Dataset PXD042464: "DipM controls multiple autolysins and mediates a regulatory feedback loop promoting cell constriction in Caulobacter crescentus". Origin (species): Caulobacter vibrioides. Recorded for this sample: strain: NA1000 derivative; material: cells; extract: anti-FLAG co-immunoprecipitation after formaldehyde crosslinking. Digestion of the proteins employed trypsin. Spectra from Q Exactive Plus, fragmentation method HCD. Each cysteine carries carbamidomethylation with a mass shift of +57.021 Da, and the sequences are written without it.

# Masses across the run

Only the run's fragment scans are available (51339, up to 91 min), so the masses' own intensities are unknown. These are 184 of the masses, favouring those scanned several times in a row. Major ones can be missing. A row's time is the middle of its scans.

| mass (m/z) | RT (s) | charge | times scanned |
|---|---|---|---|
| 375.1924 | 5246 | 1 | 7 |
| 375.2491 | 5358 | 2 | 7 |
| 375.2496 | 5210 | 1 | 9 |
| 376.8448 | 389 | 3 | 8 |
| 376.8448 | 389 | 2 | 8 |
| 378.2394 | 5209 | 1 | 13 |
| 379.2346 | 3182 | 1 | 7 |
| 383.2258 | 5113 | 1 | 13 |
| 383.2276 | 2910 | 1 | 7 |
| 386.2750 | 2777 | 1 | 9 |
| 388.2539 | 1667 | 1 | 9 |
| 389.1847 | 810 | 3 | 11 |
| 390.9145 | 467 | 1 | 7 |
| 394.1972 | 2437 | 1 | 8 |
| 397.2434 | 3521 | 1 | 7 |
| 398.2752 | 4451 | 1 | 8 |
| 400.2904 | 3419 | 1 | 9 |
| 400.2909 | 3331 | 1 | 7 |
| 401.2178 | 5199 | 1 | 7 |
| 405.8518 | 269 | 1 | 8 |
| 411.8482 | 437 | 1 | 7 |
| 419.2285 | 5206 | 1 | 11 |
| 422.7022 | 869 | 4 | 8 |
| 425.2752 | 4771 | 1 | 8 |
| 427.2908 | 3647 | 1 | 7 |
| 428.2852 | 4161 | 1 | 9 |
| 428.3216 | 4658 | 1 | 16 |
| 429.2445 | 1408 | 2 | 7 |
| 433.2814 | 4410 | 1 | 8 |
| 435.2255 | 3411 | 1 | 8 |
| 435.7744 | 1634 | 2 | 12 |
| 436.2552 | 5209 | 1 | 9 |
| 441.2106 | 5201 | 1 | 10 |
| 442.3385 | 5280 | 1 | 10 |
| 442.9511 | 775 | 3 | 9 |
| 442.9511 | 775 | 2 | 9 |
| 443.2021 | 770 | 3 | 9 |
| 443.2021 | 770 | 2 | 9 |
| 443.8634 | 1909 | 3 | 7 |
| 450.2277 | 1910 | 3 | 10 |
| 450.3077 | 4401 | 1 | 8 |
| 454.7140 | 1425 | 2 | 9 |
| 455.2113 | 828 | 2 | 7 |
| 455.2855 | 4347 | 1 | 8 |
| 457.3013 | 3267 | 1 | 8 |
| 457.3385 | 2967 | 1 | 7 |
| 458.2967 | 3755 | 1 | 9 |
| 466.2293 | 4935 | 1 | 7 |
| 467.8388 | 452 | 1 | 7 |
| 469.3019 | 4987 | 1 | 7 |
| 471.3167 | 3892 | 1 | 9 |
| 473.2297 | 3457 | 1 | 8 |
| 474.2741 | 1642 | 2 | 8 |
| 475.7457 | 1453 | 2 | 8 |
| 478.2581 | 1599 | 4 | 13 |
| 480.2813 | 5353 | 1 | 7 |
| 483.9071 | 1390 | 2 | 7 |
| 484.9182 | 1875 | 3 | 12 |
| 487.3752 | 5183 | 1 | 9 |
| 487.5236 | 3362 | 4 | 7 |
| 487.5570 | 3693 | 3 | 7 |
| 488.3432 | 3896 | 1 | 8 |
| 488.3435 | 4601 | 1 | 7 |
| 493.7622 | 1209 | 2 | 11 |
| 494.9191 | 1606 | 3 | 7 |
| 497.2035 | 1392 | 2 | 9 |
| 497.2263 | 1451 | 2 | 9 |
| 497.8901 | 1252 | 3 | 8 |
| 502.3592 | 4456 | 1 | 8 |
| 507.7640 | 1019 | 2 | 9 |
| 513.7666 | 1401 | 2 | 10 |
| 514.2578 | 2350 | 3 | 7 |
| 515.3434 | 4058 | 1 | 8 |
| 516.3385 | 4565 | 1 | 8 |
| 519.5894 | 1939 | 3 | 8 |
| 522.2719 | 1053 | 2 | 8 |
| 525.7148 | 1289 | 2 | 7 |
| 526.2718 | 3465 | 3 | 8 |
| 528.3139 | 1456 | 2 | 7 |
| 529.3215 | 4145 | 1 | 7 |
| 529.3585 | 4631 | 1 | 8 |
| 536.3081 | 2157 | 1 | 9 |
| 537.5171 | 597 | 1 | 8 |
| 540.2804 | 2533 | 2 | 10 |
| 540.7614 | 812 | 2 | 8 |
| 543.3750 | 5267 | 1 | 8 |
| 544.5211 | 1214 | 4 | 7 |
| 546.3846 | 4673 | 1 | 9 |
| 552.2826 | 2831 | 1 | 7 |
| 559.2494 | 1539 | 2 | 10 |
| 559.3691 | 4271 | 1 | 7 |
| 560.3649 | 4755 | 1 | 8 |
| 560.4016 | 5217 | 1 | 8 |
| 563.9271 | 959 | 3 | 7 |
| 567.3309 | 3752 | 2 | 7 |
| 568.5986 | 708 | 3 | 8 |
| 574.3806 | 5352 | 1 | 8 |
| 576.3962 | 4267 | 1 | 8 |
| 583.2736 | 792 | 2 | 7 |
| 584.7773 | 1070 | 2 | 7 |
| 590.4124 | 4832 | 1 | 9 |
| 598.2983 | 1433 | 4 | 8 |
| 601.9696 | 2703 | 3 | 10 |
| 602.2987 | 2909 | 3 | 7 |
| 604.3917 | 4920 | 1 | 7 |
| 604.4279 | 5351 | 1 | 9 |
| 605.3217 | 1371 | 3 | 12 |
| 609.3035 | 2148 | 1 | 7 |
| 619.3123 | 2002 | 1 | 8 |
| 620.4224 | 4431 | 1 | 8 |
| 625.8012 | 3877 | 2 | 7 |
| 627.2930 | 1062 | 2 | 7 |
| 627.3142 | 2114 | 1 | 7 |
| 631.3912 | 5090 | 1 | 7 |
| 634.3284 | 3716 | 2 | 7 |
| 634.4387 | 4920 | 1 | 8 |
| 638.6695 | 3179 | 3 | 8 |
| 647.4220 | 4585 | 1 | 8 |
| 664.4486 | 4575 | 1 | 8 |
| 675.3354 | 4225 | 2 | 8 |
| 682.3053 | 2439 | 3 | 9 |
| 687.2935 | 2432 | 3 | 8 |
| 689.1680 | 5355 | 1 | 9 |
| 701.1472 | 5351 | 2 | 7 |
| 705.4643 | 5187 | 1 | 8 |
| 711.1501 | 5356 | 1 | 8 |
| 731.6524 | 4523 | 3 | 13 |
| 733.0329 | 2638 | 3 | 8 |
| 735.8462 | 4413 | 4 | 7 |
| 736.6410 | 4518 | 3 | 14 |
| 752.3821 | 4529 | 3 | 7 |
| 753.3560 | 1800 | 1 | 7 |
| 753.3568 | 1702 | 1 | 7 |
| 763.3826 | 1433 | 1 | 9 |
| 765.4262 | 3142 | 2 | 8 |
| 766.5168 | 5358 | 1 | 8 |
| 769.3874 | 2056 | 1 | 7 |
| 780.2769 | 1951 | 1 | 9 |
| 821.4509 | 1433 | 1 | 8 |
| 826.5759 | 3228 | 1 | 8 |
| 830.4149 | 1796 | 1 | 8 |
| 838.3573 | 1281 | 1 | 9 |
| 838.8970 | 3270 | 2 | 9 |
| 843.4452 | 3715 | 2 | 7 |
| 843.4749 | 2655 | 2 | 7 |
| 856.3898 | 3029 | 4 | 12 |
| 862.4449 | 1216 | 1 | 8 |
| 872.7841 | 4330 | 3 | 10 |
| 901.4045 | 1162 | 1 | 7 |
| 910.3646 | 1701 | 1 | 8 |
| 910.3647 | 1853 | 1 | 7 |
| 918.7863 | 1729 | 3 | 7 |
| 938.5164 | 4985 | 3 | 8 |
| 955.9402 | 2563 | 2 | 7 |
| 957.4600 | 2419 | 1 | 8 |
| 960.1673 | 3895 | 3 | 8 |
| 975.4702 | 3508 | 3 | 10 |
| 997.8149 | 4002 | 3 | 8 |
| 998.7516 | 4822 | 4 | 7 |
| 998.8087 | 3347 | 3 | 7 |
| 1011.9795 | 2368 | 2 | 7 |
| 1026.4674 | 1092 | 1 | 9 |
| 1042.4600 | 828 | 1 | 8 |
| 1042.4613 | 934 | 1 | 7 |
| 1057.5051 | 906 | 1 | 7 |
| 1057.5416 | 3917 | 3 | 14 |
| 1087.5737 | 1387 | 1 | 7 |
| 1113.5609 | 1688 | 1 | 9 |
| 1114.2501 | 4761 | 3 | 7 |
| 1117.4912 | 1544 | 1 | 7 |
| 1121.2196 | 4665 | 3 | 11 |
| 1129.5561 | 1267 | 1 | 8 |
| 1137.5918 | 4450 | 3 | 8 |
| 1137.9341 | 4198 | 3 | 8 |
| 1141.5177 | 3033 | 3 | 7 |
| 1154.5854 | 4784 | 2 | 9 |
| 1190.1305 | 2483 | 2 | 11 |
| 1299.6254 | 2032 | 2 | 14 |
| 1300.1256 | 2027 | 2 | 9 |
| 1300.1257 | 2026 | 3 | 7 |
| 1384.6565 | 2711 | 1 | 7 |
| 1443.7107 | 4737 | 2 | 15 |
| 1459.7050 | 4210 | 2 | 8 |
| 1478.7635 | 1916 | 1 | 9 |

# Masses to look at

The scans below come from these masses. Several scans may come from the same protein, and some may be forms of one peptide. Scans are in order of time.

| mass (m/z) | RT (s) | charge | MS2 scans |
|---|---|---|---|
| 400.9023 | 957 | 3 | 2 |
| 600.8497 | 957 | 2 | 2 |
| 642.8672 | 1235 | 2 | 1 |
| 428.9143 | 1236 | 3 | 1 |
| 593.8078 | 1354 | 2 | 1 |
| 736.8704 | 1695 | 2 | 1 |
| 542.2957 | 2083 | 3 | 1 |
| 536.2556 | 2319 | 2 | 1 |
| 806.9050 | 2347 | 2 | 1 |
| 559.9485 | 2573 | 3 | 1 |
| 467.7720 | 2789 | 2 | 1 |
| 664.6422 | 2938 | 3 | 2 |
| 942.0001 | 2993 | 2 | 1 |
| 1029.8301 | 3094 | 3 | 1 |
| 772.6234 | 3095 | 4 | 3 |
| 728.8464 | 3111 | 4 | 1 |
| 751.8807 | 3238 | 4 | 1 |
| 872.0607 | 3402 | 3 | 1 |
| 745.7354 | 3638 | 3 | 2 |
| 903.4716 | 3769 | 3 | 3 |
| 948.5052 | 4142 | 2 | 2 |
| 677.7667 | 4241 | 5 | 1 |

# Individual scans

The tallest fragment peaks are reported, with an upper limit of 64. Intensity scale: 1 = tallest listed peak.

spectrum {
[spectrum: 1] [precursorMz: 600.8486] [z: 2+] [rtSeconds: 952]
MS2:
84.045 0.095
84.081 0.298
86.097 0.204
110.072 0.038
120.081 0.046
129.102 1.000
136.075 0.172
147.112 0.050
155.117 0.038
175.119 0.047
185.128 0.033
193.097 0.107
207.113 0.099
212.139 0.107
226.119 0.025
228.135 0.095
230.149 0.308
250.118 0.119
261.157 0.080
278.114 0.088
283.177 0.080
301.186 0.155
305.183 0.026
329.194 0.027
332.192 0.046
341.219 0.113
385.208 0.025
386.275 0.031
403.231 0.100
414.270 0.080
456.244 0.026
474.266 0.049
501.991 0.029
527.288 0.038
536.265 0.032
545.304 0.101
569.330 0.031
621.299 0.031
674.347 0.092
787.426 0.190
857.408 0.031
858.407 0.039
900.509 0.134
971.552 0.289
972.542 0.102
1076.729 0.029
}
Candidates, best first:
  TKAIIEAAAANK	firm
Labelled peaks: y_1-H2O = 129.102, b_2 = 230.149, imm. K-NH3 = 84.081, y_10 = 971.552, imm. L/I = 86.097, y_8 = 787.426, b_3 = 301.186, y_9 = 900.509, b_2-H2O = 212.139, y_6 = 545.304, y_4 = 403.231, imm. E-H2O = 84.045, y_7 = 674.347, y_2 = 261.157, b_3-H2O = 283.177, b_4 = 414.270, y_1 = 147.112, y_5 = 474.266, y_3 = 332.192, internal AI = 185.128, a_4 = 386.275, y_8-H2O++ = 385.208

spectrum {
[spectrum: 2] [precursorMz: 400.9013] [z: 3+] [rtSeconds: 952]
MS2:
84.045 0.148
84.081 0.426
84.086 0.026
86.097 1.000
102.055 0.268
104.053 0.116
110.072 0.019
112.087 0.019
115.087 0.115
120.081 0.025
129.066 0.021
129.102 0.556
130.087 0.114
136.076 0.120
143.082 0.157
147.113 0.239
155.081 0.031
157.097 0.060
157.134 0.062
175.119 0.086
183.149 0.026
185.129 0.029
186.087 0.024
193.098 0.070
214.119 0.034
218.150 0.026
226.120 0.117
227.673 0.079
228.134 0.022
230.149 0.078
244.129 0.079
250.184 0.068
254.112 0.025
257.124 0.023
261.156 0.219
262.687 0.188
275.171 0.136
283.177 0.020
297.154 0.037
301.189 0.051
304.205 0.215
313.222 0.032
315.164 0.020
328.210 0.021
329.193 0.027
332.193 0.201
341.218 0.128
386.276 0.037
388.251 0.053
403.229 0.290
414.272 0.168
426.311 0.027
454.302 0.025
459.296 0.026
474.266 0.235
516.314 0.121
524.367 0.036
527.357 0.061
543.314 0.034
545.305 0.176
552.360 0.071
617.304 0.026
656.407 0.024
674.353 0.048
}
The same neutral mass as scan 1, in a different charge state and at about the same time. Recurring here: scan 1's b_4, y_1, y_2, y_3, y_4, y_5, y_6 and y_7.
Candidates, best first:
  TKAIIEAAAANK	good
Labelled peaks: imm. L/I = 86.097, y_1-H2O = 129.102, imm. K-NH3 = 84.081, y_4 = 403.229, imm. E = 102.055, y_1 = 147.113, y_5 = 474.266, y_2 = 261.156, y_3 = 332.193, y_6 = 545.305, b_4 = 414.272, internal AA = 143.082, imm. E-H2O = 84.045, internal AA-CO = 115.087, y_1-NH3 = 130.087, y_2-NH3 = 244.129, b_2 = 230.149, internal AI-CO = 157.134, b_5 = 527.357, b_3 = 301.189, y_7 = 674.353, a_4 = 386.276, internal AAA = 214.119, internal KAI = 313.222, internal AI = 185.129, internal KAII = 426.311, internal AN = 186.087, b_6 = 656.407, internal AAN = 257.124, b_3-H2O = 283.177, y_3-NH3 = 315.164

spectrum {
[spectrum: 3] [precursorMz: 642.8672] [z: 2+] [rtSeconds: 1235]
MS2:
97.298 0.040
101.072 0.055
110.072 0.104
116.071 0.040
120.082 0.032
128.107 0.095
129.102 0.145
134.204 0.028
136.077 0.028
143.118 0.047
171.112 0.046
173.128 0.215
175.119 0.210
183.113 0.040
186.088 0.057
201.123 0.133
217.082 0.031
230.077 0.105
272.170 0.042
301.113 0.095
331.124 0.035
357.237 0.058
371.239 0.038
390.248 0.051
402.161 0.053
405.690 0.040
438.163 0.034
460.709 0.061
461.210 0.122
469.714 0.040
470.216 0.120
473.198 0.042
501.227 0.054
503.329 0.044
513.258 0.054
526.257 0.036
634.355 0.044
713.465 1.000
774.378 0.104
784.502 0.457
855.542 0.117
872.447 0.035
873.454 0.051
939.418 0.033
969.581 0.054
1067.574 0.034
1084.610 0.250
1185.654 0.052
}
Candidates, best first:
  VTDNAAPLLSKR	firm
Labelled peaks: y_6 = 713.465, y_7 = 784.502, y_10 = 1084.610, a_2 = 173.128, y_1 = 175.119, b_2 = 201.123, y_8 = 855.542, internal DN = 230.077, internal DNA = 301.113, y_6++ = 357.237, internal NA = 186.088, b_5 = 501.227, y_9 = 969.581, internal TDNA = 402.161, y_11 = 1185.654, y_3 = 390.248, y_4 = 503.329, precursor-NH3++ = 634.355, b_2-H2O = 183.113, internal TDN = 331.124, y_10-NH3 = 1067.574, internal TD = 217.082

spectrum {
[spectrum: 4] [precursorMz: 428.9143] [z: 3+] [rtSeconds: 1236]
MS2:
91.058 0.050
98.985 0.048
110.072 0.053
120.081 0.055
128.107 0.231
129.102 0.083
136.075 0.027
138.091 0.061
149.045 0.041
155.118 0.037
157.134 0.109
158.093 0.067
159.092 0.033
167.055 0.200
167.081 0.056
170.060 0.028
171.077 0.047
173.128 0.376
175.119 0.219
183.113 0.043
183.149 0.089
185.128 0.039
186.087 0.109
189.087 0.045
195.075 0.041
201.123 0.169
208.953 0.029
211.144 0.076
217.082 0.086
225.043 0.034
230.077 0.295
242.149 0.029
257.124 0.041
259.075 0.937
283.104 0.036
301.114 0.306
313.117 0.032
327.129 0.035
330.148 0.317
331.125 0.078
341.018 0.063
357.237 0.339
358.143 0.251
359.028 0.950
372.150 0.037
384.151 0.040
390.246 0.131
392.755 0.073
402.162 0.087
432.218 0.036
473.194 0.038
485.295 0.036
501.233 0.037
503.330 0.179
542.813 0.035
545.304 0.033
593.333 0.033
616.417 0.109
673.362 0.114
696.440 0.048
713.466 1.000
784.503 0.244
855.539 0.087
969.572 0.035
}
The same neutral mass as scan 3, in a different charge state and at about the same time. Shared peaks include scan 3's b_5, y_1, y_3, y_4, y_6, y_6++, y_7 and y_8.
Candidates, best first:
  VTDNAAPLLSKR	firm
Labelled peaks: y_6 = 713.466, a_2 = 173.128, y_6++ = 357.237, internal DNA = 301.114, y_7 = 784.503, y_1 = 175.119, y_4 = 503.330, b_2 = 201.123, y_3 = 390.246, y_5 = 616.417, y_8 = 855.539, internal TDNA = 402.162, internal TDN = 331.125, y_7++ = 392.755, y_1-NH3 = 158.093, y_6-NH3 = 696.440, b_2-H2O = 183.113, internal NAA = 257.124, b_5 = 501.233, internal DNAA = 372.150, y_9++ = 485.295, y_10++ = 542.813, y_11++ = 593.333, internal TDN-H2O = 313.117

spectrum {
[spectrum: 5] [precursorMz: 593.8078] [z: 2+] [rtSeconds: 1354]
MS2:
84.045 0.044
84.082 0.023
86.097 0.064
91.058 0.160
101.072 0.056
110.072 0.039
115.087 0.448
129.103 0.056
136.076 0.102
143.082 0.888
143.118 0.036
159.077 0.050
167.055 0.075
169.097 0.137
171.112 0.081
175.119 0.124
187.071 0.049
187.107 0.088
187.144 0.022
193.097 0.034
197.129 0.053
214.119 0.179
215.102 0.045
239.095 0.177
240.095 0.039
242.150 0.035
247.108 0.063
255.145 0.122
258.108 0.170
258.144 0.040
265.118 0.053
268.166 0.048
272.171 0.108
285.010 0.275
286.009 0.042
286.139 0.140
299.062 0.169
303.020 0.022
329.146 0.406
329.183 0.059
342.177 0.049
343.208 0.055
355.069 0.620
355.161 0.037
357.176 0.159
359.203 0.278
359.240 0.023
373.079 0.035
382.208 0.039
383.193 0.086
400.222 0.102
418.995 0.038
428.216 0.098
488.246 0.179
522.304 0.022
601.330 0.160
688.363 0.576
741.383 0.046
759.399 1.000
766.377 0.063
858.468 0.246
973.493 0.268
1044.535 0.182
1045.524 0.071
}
Candidates, best first:
  AAADVASLESPR	firm
Labelled peaks: y_7 = 759.399, b_2 = 143.082, y_6 = 688.363, a_2 = 115.087, b_4 = 329.146, y_3 = 359.203, y_9 = 973.493, y_8 = 858.468, y_10 = 1044.535, y_4 = 488.246, b_3 = 214.119, internal AAD = 258.108, y_5 = 601.330, internal AADV = 357.176, internal ADV = 286.139, y_1 = 175.119, y_2-NH3 = 255.145, y_2 = 272.171, a_5 = 400.222, b_5 = 428.216, internal DV-CO = 187.107, internal VA = 171.112, imm. L/I = 86.097, internal AS = 159.077, y_3-NH3 = 342.177, internal AD = 187.071, y_7-H2O = 741.383, internal DV = 215.102, imm. E-H2O = 84.045, internal VAS = 258.144, internal VA-CO = 143.118

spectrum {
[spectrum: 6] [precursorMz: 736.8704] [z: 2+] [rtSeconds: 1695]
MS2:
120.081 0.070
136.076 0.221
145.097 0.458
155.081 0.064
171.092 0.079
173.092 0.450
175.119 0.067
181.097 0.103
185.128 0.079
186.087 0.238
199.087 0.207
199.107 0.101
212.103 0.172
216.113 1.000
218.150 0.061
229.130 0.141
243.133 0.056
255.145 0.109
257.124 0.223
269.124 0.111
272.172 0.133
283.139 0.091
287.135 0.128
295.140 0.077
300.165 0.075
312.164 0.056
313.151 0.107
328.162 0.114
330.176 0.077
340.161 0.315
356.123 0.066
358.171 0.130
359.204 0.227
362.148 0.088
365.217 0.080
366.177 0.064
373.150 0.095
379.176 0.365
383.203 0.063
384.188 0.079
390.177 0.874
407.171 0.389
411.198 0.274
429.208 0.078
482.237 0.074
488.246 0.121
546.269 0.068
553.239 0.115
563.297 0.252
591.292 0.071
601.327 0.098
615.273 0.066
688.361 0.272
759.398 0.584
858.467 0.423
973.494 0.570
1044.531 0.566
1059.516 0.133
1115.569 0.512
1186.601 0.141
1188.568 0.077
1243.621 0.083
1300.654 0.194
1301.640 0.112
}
Against scan 5, the neutral mass is about 286.13 Da heavier. The peaks in common include scan 5's y_3, y_4, y_5, y_6, y_7, y_8, y_9 and y_10. Shifted by that mass: that scan's b_2 to 429.208 (b_6 here), b_4 to 615.273 (b_8 here).
Candidates, best first:
  TAGGAAADVASLESPR	firm
Labelled peaks: y_7 = 759.398, y_9 = 973.494, y_10 = 1044.531, y_11 = 1115.569, a_2 = 145.097, b_2 = 173.092, y_8 = 858.467, b_5-H2O = 340.161, b_6-H2O = 411.198, y_6 = 688.361, internal AGG = 186.087, y_3 = 359.204, internal AGGA = 257.124, y_14 = 1300.654, b_3-H2O = 212.103, y_12 = 1186.601, y_2 = 272.172, b_5 = 358.171, b_4 = 287.135, y_4 = 488.246, b_4-H2O = 269.124, y_2-NH3 = 255.145, y_5 = 601.327, y_13 = 1243.621, b_6 = 429.208, a_5 = 330.176, b_7-H2O = 482.237, y_1 = 175.119, b_8 = 615.273, b_2-H2O = 155.081, internal LE = 243.133

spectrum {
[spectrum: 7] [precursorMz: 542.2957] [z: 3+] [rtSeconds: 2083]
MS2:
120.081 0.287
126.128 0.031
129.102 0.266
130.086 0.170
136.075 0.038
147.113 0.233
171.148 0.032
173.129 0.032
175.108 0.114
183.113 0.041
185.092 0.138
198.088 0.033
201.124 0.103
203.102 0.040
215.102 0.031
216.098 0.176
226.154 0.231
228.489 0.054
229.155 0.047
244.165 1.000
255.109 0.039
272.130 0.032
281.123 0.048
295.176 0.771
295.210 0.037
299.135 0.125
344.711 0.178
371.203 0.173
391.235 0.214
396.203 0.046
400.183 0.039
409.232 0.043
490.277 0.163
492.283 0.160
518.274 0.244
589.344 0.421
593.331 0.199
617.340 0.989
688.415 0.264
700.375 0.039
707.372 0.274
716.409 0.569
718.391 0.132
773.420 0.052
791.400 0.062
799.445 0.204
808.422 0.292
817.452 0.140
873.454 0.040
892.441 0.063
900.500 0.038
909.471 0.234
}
Candidates, best first:
  VDRFVVTTNTTFPK	firm
Labelled peaks: y_2 = 244.165, b_5 = 617.340, b_6 = 716.409, a_5 = 589.344, y_7 = 808.422, imm. F = 120.081, y_6 = 707.372, y_1-H2O = 129.102, a_6 = 688.415, b_4 = 518.274, y_8 = 909.471, y_1 = 147.113, y_2-H2O = 226.154, y_3 = 391.235, b_7-H2O = 799.445, y_5 = 593.331, internal TN = 216.098, b_3 = 371.203, y_1-NH3 = 130.086, a_4 = 490.277, y_4 = 492.283, b_7 = 817.452, internal TT-H2O = 185.092, internal TT-CO = 175.108, internal VT = 201.124, y_8-NH3 = 892.441, y_7-NH3 = 791.400, y_7-NH3++ = 396.203, b_7++ = 409.232, internal VT-H2O = 183.113, internal TT = 203.102, b_8-H2O = 900.500, internal TN-H2O = 198.088, internal VT-CO = 173.129, b_2 = 215.102

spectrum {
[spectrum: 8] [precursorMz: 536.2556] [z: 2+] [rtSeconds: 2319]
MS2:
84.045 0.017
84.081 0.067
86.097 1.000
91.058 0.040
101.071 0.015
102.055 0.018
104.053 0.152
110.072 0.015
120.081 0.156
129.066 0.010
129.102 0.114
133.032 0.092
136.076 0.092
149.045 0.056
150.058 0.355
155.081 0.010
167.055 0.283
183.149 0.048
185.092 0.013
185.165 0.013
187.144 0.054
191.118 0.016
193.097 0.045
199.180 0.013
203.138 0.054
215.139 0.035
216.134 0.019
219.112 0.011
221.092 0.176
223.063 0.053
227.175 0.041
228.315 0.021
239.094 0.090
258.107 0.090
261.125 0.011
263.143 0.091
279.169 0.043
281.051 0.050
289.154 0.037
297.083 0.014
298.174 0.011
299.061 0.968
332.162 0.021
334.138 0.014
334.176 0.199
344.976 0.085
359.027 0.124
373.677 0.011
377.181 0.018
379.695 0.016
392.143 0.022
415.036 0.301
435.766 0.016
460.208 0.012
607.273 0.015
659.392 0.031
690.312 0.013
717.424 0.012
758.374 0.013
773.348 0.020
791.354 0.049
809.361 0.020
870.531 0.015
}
Candidates, best first:
  SKDEFTTLM	fair
Labelled peaks: imm. L/I = 86.097, y_1 = 150.058, imm. F = 120.081, imm. M = 104.053, y_2 = 263.143, imm. K-NH3 = 84.081, b_7-H2O = 791.354, internal DEF = 392.143, b_7 = 809.361, b_2 = 216.134, imm. E = 102.055, imm. E-H2O = 84.045, b_5 = 607.273, b_6-H2O = 690.312, b_4 = 460.208

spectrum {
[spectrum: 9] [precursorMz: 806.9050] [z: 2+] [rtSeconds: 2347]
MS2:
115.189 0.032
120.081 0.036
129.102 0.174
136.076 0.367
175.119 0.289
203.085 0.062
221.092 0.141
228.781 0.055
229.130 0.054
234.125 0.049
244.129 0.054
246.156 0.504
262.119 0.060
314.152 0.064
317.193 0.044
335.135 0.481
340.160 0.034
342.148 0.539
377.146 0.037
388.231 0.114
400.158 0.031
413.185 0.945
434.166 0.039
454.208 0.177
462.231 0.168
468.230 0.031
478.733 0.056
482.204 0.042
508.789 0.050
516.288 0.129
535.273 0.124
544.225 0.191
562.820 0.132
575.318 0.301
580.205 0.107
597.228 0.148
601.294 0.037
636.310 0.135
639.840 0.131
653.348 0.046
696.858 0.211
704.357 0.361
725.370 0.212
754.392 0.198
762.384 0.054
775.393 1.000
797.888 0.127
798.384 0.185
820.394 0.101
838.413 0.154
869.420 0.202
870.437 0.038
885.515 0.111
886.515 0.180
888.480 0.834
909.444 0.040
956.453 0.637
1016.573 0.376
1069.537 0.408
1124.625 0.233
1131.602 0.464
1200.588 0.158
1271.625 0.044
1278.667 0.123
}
Candidates, best first:
  YGNFDKLAELSEAR	firm
Labelled peaks: y_7 = 775.393, y_8 = 888.480, y_2 = 246.156, b_3 = 335.135, y_10 = 1131.602, y_9 = 1016.573, imm. Y = 136.076, y_6 = 704.357, y_5 = 575.318, y_1 = 175.119, y_13++ = 725.370, y_12++ = 696.858, precursor-NH3++ = 798.384, a_4 = 454.208, y_4 = 462.231, b_7 = 838.413, b_5 = 597.228, b_2 = 221.092, y_11++ = 639.840, y_11 = 1278.667, b_5-NH3 = 580.205, b_7-H2O = 820.394, b_2-H2O = 203.085, internal NF = 262.119, y_2-NH3 = 229.130, internal DK = 244.129, y_9++ = 508.789, internal NF-CO = 234.125, b_4 = 482.204, b_8 = 909.444, internal GNFD = 434.166, internal NFD = 377.146, imm. F = 120.081

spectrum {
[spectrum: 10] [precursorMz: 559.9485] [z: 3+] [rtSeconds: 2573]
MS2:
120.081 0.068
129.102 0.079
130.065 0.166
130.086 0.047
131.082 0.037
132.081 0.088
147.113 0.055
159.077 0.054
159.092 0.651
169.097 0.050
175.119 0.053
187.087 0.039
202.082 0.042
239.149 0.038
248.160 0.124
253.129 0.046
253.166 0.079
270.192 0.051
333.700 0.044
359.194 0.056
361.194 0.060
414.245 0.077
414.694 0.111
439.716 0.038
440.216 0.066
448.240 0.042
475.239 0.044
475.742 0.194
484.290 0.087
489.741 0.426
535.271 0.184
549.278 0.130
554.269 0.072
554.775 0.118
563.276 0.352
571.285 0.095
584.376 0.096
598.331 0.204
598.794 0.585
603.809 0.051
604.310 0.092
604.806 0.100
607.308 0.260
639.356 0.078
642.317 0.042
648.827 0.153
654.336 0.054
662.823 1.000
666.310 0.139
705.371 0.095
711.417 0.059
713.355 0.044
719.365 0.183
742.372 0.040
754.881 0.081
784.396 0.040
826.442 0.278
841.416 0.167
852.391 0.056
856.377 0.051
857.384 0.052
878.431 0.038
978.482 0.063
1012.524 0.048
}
Candidates, best first:
  VRIDNLDWMSAETK	firm
Labelled peaks: imm. W = 159.092, b_9-H2O++ = 563.276, b_7 = 826.442, b_5 = 598.331, y_5 = 535.271, y_6 = 666.310, y_2 = 248.160, b_4 = 484.290, y_1-H2O = 129.102, precursor-NH3+++ = 554.269, b_2-NH3++ = 120.081, b_6 = 711.417, y_3-H2O = 359.194, y_7 = 852.391, y_1 = 147.113, b_8 = 1012.524, y_1-NH3 = 130.086, b_11-H2O++ = 642.317, y_4 = 448.240, b_2-NH3 = 239.149

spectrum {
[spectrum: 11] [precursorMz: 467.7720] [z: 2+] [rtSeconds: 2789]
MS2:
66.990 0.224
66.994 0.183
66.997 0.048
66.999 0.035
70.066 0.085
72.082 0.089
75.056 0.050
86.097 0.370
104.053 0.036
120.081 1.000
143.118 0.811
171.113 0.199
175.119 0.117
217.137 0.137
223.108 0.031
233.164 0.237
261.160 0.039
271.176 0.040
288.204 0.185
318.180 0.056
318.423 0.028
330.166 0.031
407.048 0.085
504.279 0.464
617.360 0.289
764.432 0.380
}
Candidates, best first:
  GIFLSELR	firm
Labelled peaks: imm. F = 120.081, a_2 = 143.118, y_4 = 504.279, y_6 = 764.432, imm. L/I = 86.097, y_5 = 617.360, internal IF-CO = 233.164, b_2 = 171.113, y_2 = 288.204, y_1 = 175.119, b_3 = 318.180, y_2-NH3 = 271.176, internal IF = 261.160, internal LSE = 330.166

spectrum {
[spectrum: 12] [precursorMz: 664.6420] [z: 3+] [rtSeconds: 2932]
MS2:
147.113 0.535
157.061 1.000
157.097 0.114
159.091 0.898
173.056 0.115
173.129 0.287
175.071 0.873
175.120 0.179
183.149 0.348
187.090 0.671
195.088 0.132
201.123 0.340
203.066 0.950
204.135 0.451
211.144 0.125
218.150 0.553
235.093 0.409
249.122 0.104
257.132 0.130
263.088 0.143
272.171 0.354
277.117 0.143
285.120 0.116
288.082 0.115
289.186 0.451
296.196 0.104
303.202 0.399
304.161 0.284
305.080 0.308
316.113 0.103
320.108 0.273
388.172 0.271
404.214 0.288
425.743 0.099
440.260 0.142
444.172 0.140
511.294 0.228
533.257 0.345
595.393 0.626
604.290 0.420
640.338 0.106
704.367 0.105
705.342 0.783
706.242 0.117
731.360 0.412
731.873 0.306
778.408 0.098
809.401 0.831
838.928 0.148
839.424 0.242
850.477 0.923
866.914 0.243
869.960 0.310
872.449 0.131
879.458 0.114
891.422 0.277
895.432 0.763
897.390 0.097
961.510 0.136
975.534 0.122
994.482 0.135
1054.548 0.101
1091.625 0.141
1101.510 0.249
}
Candidates, best first:
  SDGDGVLRDWWTAEDAAK	firm
Labelled peaks: b_2 = 203.066, imm. W = 159.091, a_2 = 175.071, y_14++ = 809.401, y_7 = 705.342, y_16++ = 895.432, y_2 = 218.150, y_1 = 147.113, y_3 = 289.186, y_6 = 604.290, y_12++ = 731.360, y_5 = 533.257, y_2-NH3 = 201.123, y_4 = 404.214, y_8 = 891.422, y_15++ = 866.914, internal DG = 173.056, internal DGD = 288.082, internal GV = 157.097, internal AED = 316.113

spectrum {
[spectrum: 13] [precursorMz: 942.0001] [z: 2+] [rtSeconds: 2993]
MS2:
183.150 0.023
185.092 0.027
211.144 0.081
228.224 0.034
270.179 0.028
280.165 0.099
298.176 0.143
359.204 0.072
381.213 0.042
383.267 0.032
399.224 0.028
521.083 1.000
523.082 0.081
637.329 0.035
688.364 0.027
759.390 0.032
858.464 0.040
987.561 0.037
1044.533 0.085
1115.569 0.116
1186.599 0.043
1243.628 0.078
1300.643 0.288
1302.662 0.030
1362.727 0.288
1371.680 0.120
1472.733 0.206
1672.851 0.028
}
Relative to scan 6, this peptide measures about 410.26 Da heavier. The peaks in common include scan 6's y_6, y_7, y_8, y_10, y_11, y_12, y_13 and y_14.
Candidates, best first:
  LPSITAGGAAADVASLESPR	firm
Labelled peaks: y_14 = 1300.643, y_16 = 1472.733, b_3 = 298.176, y_15 = 1371.680, y_11 = 1115.569, b_3-H2O = 280.165, y_10 = 1044.533, b_2 = 211.144, y_13 = 1243.628, y_3 = 359.204, y_12 = 1186.599, y_8 = 858.464, y_7 = 759.390, internal PSIT = 399.224, y_18 = 1672.851, a_3 = 270.179, y_6 = 688.364, internal PS = 185.092, a_2 = 183.150

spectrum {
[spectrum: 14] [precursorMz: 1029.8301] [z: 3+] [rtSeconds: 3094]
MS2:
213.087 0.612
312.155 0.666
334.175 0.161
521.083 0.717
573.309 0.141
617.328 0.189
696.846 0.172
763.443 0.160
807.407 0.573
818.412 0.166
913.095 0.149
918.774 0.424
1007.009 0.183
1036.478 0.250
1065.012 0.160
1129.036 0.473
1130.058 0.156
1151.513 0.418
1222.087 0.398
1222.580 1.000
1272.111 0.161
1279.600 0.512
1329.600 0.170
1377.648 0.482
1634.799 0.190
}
Candidates, best first:
  IGYPDVWEDYSKLEIKDNDAYGNVQR	good
Labelled peaks: y_20++ iso1 = 1222.580, internal PDV = 312.155, internal PD = 213.087, y_7 = 807.407, y_11 = 1279.600, y_23++ = 1377.648, y_19++ = 1129.036, y_23+++ = 918.774, y_10 = 1151.513, y_20++ = 1222.087, y_9 = 1036.478, y_14 = 1634.799, y_17++ = 1007.009, y_12++ = 696.846, b_3 = 334.175, y_5 = 573.309

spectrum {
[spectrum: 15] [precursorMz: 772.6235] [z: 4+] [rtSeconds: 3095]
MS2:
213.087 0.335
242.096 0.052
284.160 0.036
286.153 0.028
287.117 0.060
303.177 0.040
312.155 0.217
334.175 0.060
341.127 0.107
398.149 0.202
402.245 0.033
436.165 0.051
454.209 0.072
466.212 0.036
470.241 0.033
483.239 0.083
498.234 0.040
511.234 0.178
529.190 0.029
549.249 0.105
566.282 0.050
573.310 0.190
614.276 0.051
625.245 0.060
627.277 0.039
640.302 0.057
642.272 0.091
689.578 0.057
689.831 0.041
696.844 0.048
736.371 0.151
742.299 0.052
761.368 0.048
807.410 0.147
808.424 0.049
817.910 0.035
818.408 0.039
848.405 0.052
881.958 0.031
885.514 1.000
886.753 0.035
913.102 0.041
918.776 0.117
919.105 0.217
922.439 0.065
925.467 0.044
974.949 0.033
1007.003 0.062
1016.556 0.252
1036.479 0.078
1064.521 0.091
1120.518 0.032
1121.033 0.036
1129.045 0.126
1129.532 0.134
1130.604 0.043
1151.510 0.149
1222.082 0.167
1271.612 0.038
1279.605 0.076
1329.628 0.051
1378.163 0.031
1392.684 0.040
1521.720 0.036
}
Same neutral mass as scan 14, in a different charge state and at about the same time. Shared peaks include scan 14's y_9, y_10, y_11, y_12++, y_17++, y_19++, y_20++ and y_23+++.
Candidates, best first:
  IGYPDVWEDYSKLEIKDNDAYGNVQR	firm
Labelled peaks: y_23+++ iso1 = 919.105, internal PDV = 312.155, y_5 = 573.310, y_20++ = 1222.082, y_6 = 736.371, y_10 = 1151.510, y_7 = 807.410, y_19++ = 1129.045, y_23+++ = 918.776, y_18++ = 1064.521, y_9 = 1036.479, y_11 = 1279.605, y_8 = 922.439, y_17++ = 1007.003, b_3 = 334.175, y_11++ = 640.302, b_14++ = 848.405, internal PDVWED = 742.299, y_13++ = 761.368, y_12++ = 696.844, y_16++ = 925.467, y_2 = 303.177, y_12 = 1392.684, internal PDVW = 498.234, y_14++ iso1 = 818.408, internal PDVWE = 627.277, y_21++ = 1271.612, y_13 = 1521.720, y_14++ = 817.910, y_3 = 402.245, y_19-NH3++ = 1120.518, y_15++ = 881.958, y_2-NH3 = 286.153

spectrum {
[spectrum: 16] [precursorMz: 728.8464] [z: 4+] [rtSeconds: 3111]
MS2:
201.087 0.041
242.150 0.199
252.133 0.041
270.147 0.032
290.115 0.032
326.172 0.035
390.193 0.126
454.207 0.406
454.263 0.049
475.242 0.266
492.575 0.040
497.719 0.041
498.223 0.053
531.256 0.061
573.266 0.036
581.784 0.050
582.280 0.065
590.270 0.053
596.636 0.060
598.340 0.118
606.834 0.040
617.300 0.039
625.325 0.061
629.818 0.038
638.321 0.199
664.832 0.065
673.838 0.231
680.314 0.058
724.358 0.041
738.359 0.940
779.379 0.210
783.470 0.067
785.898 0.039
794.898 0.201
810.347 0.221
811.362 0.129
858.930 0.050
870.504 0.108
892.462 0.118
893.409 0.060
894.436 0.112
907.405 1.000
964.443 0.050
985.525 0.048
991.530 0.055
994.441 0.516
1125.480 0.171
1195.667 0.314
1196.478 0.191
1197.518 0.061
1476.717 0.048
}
Candidates, best first:
  DRDKTYNPATLAELQAMSPGYDWNR	firm
Labelled peaks: y_7 = 907.405, b_13++ = 738.359, y_8 = 994.441, y_7++ = 454.207, y_3 = 475.242, b_12++ = 673.838, y_6 = 810.347, b_6 = 779.379, b_14++ = 794.898, internal LQ = 242.150, b_11++ = 638.321, y_9 = 1125.480, b_6++ = 390.193, b_16++ = 894.436, b_10++ iso1 = 582.280, b_12-H2O++ = 664.832, b_9++ = 531.256, b_7 = 893.409, b_16+++ = 596.636, y_4 = 590.270, b_4-NH3 = 498.223, b_15++ = 858.930, b_10++ = 581.784, internal PATLA = 454.263, y_8++ = 497.719, internal AE = 201.087, internal PAT-H2O = 252.133, b_13+++ = 492.575, b_14-H2O++ = 785.898, b_10-NH3++ = 573.266, internal AMS = 290.115, internal PAT = 270.147

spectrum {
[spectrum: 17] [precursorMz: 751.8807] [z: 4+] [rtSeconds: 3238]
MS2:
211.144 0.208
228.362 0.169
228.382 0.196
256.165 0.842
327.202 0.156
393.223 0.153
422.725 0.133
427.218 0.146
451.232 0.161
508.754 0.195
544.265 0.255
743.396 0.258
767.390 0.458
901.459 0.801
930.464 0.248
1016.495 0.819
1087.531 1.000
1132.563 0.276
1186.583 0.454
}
Candidates, best first:
  AALAAVMNPPKSEDLYFVADGTGGHVFAR	good
Labelled peaks: y_11 = 1087.531, b_3 = 256.165, y_10 = 1016.495, y_9 = 901.459, y_12 = 1186.583, y_7 = 743.396, y_11++ = 544.265, y_10++ = 508.754, y_9++ = 451.232, b_4 = 327.202, y_3 = 393.223, y_8++ = 422.725

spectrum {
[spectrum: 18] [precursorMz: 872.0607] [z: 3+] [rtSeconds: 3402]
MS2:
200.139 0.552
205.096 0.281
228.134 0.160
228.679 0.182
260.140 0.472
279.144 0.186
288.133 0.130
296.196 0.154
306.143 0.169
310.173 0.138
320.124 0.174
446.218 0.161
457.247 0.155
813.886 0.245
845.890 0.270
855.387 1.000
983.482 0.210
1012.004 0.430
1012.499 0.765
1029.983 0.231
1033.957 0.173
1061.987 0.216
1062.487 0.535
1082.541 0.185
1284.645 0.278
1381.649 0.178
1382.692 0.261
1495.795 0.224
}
Candidates, best first:
  FGTWGFDLSGM(ox)DTTVKPGEDFYK	good
Labelled peaks: y_7 = 855.387, y_19++ iso1 = 1062.487, b_2 = 205.096, y_11 = 1284.645, y_15++ = 845.890, y_15-CH4SO++ = 813.886, y_19-CH4SO++ = 1029.983, y_19++ = 1061.987, y_8 = 983.482, y_9 = 1082.541, y_12-H2O = 1381.649, internal GFD = 320.124, b_3 = 306.143, y_3 = 457.247, y_2 = 310.173, b_3-H2O = 288.133

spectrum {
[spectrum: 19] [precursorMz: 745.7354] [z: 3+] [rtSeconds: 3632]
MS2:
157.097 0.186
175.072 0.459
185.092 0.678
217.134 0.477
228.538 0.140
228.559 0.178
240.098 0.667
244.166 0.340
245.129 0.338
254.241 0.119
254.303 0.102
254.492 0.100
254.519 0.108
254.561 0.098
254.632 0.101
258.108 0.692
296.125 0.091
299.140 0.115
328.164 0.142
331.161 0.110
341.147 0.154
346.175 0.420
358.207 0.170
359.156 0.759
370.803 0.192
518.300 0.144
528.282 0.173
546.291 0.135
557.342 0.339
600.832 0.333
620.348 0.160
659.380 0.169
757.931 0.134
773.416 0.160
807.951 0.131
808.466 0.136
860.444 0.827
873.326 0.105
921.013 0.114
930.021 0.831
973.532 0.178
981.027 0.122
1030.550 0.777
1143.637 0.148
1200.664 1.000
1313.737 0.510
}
Candidates, best first:
  SSTTPFTSLLGLGISTDAKNPK	firm
Labelled peaks: y_12 = 1200.664, y_18++ = 930.021, y_8 = 860.444, y_10 = 1030.550, b_4-H2O = 359.156, b_3-H2O = 258.108, y_13 = 1313.737, internal PF-CO = 217.134, b_2 = 175.072, internal TPF = 346.175, y_2 = 244.166, y_5 = 557.342, internal PF = 245.129, y_12++ = 600.832, y_9 = 973.532, y_3 = 358.207, internal PFTSLL = 659.380, y_7 = 773.416, y_11 = 1143.637, internal TPF-H2O = 328.164, internal PFTSL = 546.291, y_16++ = 807.951, y_18-H2O++ = 921.013

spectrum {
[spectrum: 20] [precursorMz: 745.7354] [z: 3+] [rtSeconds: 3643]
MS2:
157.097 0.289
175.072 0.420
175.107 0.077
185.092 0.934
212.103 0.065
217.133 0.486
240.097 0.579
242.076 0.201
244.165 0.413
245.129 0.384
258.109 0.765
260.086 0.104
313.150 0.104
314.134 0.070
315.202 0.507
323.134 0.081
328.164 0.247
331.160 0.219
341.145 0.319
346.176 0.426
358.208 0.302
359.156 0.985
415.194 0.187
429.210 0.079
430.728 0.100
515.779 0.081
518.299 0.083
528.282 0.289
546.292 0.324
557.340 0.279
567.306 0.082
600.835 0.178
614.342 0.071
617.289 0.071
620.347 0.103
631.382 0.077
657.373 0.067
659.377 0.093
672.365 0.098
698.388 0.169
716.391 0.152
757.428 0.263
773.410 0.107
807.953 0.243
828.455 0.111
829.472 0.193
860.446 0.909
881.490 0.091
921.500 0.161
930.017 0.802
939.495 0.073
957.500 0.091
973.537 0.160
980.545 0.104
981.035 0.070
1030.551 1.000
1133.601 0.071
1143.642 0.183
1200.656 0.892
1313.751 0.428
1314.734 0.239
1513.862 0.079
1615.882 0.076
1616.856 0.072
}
Same precursor as scan 19 and at about the same time. Shared peaks include scan 19's y_9, y_10, y_11, y_12, y_12++, y_13, y_16++ and y_18++.
Candidates, best first:
  SSTTPFTSLLGLGISTDAKNPK	firm
Labelled peaks: y_10 = 1030.551, b_4-H2O = 359.156, y_8 = 860.446, y_12 = 1200.656, y_18++ = 930.017, b_3-H2O = 258.109, internal PF-CO = 217.133, y_13 = 1313.751, internal TPF = 346.176, b_2 = 175.072, y_2 = 244.165, internal PF = 245.129, internal PFTSL = 546.292, y_3 = 358.208, y_5 = 557.340, y_15++ = 757.428, internal TPF-H2O = 328.164, y_16++ = 807.953, y_11 = 1143.642, y_12++ = 600.835, y_18-NH3++ = 921.500, y_9 = 973.537, y_7 = 773.410, y_19++ = 980.545, y_8++ = 430.728, y_6 = 672.365, internal PFTSLL = 659.377, y_17++ = 881.490, y_10++ = 515.779, y_15 = 1513.862, internal DAKN = 429.210, b_19++ = 939.495, y_13++ = 657.373, internal NP = 212.103

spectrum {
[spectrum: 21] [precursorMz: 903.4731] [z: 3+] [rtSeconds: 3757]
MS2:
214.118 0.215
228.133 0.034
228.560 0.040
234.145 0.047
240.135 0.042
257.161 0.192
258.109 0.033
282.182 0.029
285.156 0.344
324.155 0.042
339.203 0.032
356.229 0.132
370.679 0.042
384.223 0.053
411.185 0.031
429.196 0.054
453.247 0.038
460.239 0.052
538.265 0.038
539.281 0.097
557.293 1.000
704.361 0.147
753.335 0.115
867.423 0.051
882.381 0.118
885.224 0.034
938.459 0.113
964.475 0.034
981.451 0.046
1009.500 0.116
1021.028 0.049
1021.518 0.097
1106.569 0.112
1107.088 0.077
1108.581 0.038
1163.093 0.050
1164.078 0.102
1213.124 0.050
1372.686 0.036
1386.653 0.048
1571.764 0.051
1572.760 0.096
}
Candidates, best first:
  GVGAVNGLLGEAVGKDYVAAYFPPESK	firm
Labelled peaks: y_5 = 557.293, b_4 = 285.156, b_3 = 214.118, a_4 = 257.161, y_6 = 704.361, a_5 = 356.229, y_9 = 1009.500, y_8 = 938.459, b_12-NH3 = 1021.518, y_5-H2O = 539.281, b_5 = 384.223, y_4 = 460.239, y_14 = 1571.764, y_7 = 867.423, y_22++ = 1163.093, y_19++ = 1021.028, y_12 = 1386.653, y_2 = 234.145, internal PPE = 324.155, y_10 = 1108.581, b_7-NH3 = 538.265, y_18++ = 964.475, internal VGA = 228.133, internal GEA = 258.109, internal PPES = 411.185
Another precursor seems to contribute: AMDKVGNEGVITVEEAKTAETELDVVEGMQFDR [z=4] - y_6 = 753.335, y_7 = 882.381, y_8 = 981.451, b_15 = 1572.760

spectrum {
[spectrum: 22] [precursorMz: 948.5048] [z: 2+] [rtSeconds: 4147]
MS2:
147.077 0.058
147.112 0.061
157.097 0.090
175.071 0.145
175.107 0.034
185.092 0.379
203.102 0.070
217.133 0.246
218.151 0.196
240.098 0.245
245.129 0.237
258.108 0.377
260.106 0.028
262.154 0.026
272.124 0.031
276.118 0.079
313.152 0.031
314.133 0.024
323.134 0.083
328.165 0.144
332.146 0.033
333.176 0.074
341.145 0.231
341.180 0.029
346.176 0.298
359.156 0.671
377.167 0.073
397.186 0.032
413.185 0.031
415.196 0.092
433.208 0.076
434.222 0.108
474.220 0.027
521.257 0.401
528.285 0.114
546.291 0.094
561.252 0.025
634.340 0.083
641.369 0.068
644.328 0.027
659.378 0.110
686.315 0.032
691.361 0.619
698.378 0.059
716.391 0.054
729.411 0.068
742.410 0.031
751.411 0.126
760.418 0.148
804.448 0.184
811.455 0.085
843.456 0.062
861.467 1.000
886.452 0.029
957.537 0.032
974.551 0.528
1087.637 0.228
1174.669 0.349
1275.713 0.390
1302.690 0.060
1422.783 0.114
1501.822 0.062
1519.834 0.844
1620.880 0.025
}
Relative to scan 19, the neutral mass is about 339.19 Da lighter. Shared peaks include that scan's b_2. Moved by the same mass: scan 19's y_5 to 218.151 (y_2 here), y_7 to 434.222 (y_4 here), y_8 to 521.257 (y_5 here), y_9 to 634.340 (y_6 here), y_10 to 691.361 (y_7 here).
Candidates, best first:
  SSTTPFTSLLGLGISTDAK	firm
Labelled peaks: y_9 = 861.467, y_15 = 1519.834, b_4-H2O = 359.156, y_7 = 691.361, y_10 = 974.551, y_5 = 521.257, y_13 = 1275.713, internal TT-H2O = 185.092, b_3-H2O = 258.108, y_12 = 1174.669, internal TPF = 346.176, internal PF-CO = 217.133, internal PF = 245.129, y_11 = 1087.637, y_2 = 218.151, y_8 = 804.448, y_15++ = 760.418, b_2 = 175.071, internal TPF-H2O = 328.165, y_15-H2O++ = 751.411, y_14 = 1422.783, internal PFTSLL = 659.378, y_4 = 434.222, internal PFTSL = 546.291, y_6 = 634.340, b_3 = 276.118, internal PFTS = 433.208, y_3 = 333.176, b_4 = 377.167, internal TT = 203.102, y_9-H2O = 843.456, y_15-H2O = 1501.822, y_1 = 147.112, a_2 = 147.077, internal TT-CO = 175.107, b_5 = 474.220, y_16 = 1620.880

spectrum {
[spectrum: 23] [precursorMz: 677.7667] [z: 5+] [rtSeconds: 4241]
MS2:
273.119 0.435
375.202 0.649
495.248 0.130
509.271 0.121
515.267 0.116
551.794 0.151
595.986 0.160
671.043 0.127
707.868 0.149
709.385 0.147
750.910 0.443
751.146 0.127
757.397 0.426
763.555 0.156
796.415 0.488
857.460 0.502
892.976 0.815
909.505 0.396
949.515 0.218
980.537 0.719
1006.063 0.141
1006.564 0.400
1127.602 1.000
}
Candidates, best first:
  ASNLPFSTKEEAVILASIVEKETGLAEERPR	tentative
Labelled peaks: y_16++ = 892.976, y_15++ = 857.460, b_3 = 273.119, y_6 = 757.397, y_17++ = 949.515, y_12++ = 707.868, y_18++ = 1006.063, y_18+++ = 671.043
Another precursor seems to contribute: NLFALSSLFTNK [z=2] - b_3 = 375.202, y_4 = 509.271, y_6 = 709.385, y_7 = 796.415, y_8 = 909.505, y_9 = 980.537, y_10 = 1127.602

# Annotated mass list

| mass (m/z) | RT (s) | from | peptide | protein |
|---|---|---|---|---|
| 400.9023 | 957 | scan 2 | TKAIIEAAAANK | Zinc metalloprotease (A0A0H3CCN8) |
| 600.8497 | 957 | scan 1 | TKAIIEAAAANK | Zinc metalloprotease (A0A0H3CCN8) |
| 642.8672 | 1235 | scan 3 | VTDNAAPLLSKR | Zinc metalloprotease (A0A0H3CCN8) |
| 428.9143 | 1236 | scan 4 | VTDNAAPLLSKR | Zinc metalloprotease (A0A0H3CCN8) |
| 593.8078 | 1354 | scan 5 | AAADVASLESPR | Zinc metalloprotease (A0A0H3CCN8) |
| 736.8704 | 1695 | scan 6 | TAGGAAADVASLESPR | Zinc metalloprotease (A0A0H3CCN8) |
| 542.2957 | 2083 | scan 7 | VDRFVVTTNTTFPK | Zinc metalloprotease (A0A0H3CCN8) |
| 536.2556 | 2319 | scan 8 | SKDEFTTLM (uncertain) | Zinc metalloprotease (A0A0H3CCN8), if the peptide is right |
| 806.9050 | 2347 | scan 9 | YGNFDKLAELSEAR | Zinc metalloprotease (A0A0H3CCN8) |
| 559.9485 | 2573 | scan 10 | VRIDNLDWMSAETK | Zinc metalloprotease (A0A0H3CCN8) |
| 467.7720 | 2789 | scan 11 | GIFLSELR | mltG |
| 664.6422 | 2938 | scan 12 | SDGDGVLRDWWTAEDAAK | Zinc metalloprotease (A0A0H3CCN8) |
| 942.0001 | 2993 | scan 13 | LPSITAGGAAADVASLESPR | Zinc metalloprotease (A0A0H3CCN8) |
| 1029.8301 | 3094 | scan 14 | IGYPDVWEDYSKLEIKDNDAYGNVQR | Zinc metalloprotease (A0A0H3CCN8) |
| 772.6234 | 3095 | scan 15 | IGYPDVWEDYSKLEIKDNDAYGNVQR | Zinc metalloprotease (A0A0H3CCN8) |
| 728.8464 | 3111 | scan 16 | DRDKTYNPATLAELQAMSPGYDWNR | Zinc metalloprotease (A0A0H3CCN8) |
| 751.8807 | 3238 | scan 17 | AALAAVMNPPKSEDLYFVADGTGGHVFAR | mltG |
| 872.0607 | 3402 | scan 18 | FGTWGFDLSGM(ox)DTTVKPGEDFYK | Zinc metalloprotease (A0A0H3CCN8) |
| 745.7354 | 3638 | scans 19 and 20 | SSTTPFTSLLGLGISTDAKNPK | Zinc metalloprotease (A0A0H3CCN8) |
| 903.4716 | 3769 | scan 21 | GVGAVNGLLGEAVGKDYVAAYFPPESK | Zinc metalloprotease (A0A0H3CCN8) |
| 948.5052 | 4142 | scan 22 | SSTTPFTSLLGLGISTDAK | Zinc metalloprotease (A0A0H3CCN8) |
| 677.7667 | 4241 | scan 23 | ASNLPFSTKEEAVILASIVEKETGLAEERPR (uncertain) | mltG, if the peptide is right |

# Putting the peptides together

- Scans 1, 2, 3, 4, 5, 6, 7, 9, 10, 12, 13, 14, 15, 16, 18, 19, 20, 21 and 22: 15 peptides of Zinc metalloprotease (CCNA_03619, A0A0H3CCN8). These scans cover residues 40-82, 101-126, 179-200, 273-297, 307-320, 341-352, 378-404, 420-433, 447-472 and 556-573 of its 706 residues. Scan 8 may belong here too.
- Scans 11 and 17: 2 peptides of Endolytic murein transglycosylase (mltG, A0A0H3C7B6). These scans cover residues 272-279 and 303-331 of its 366 residues. Scan 23 may belong here too.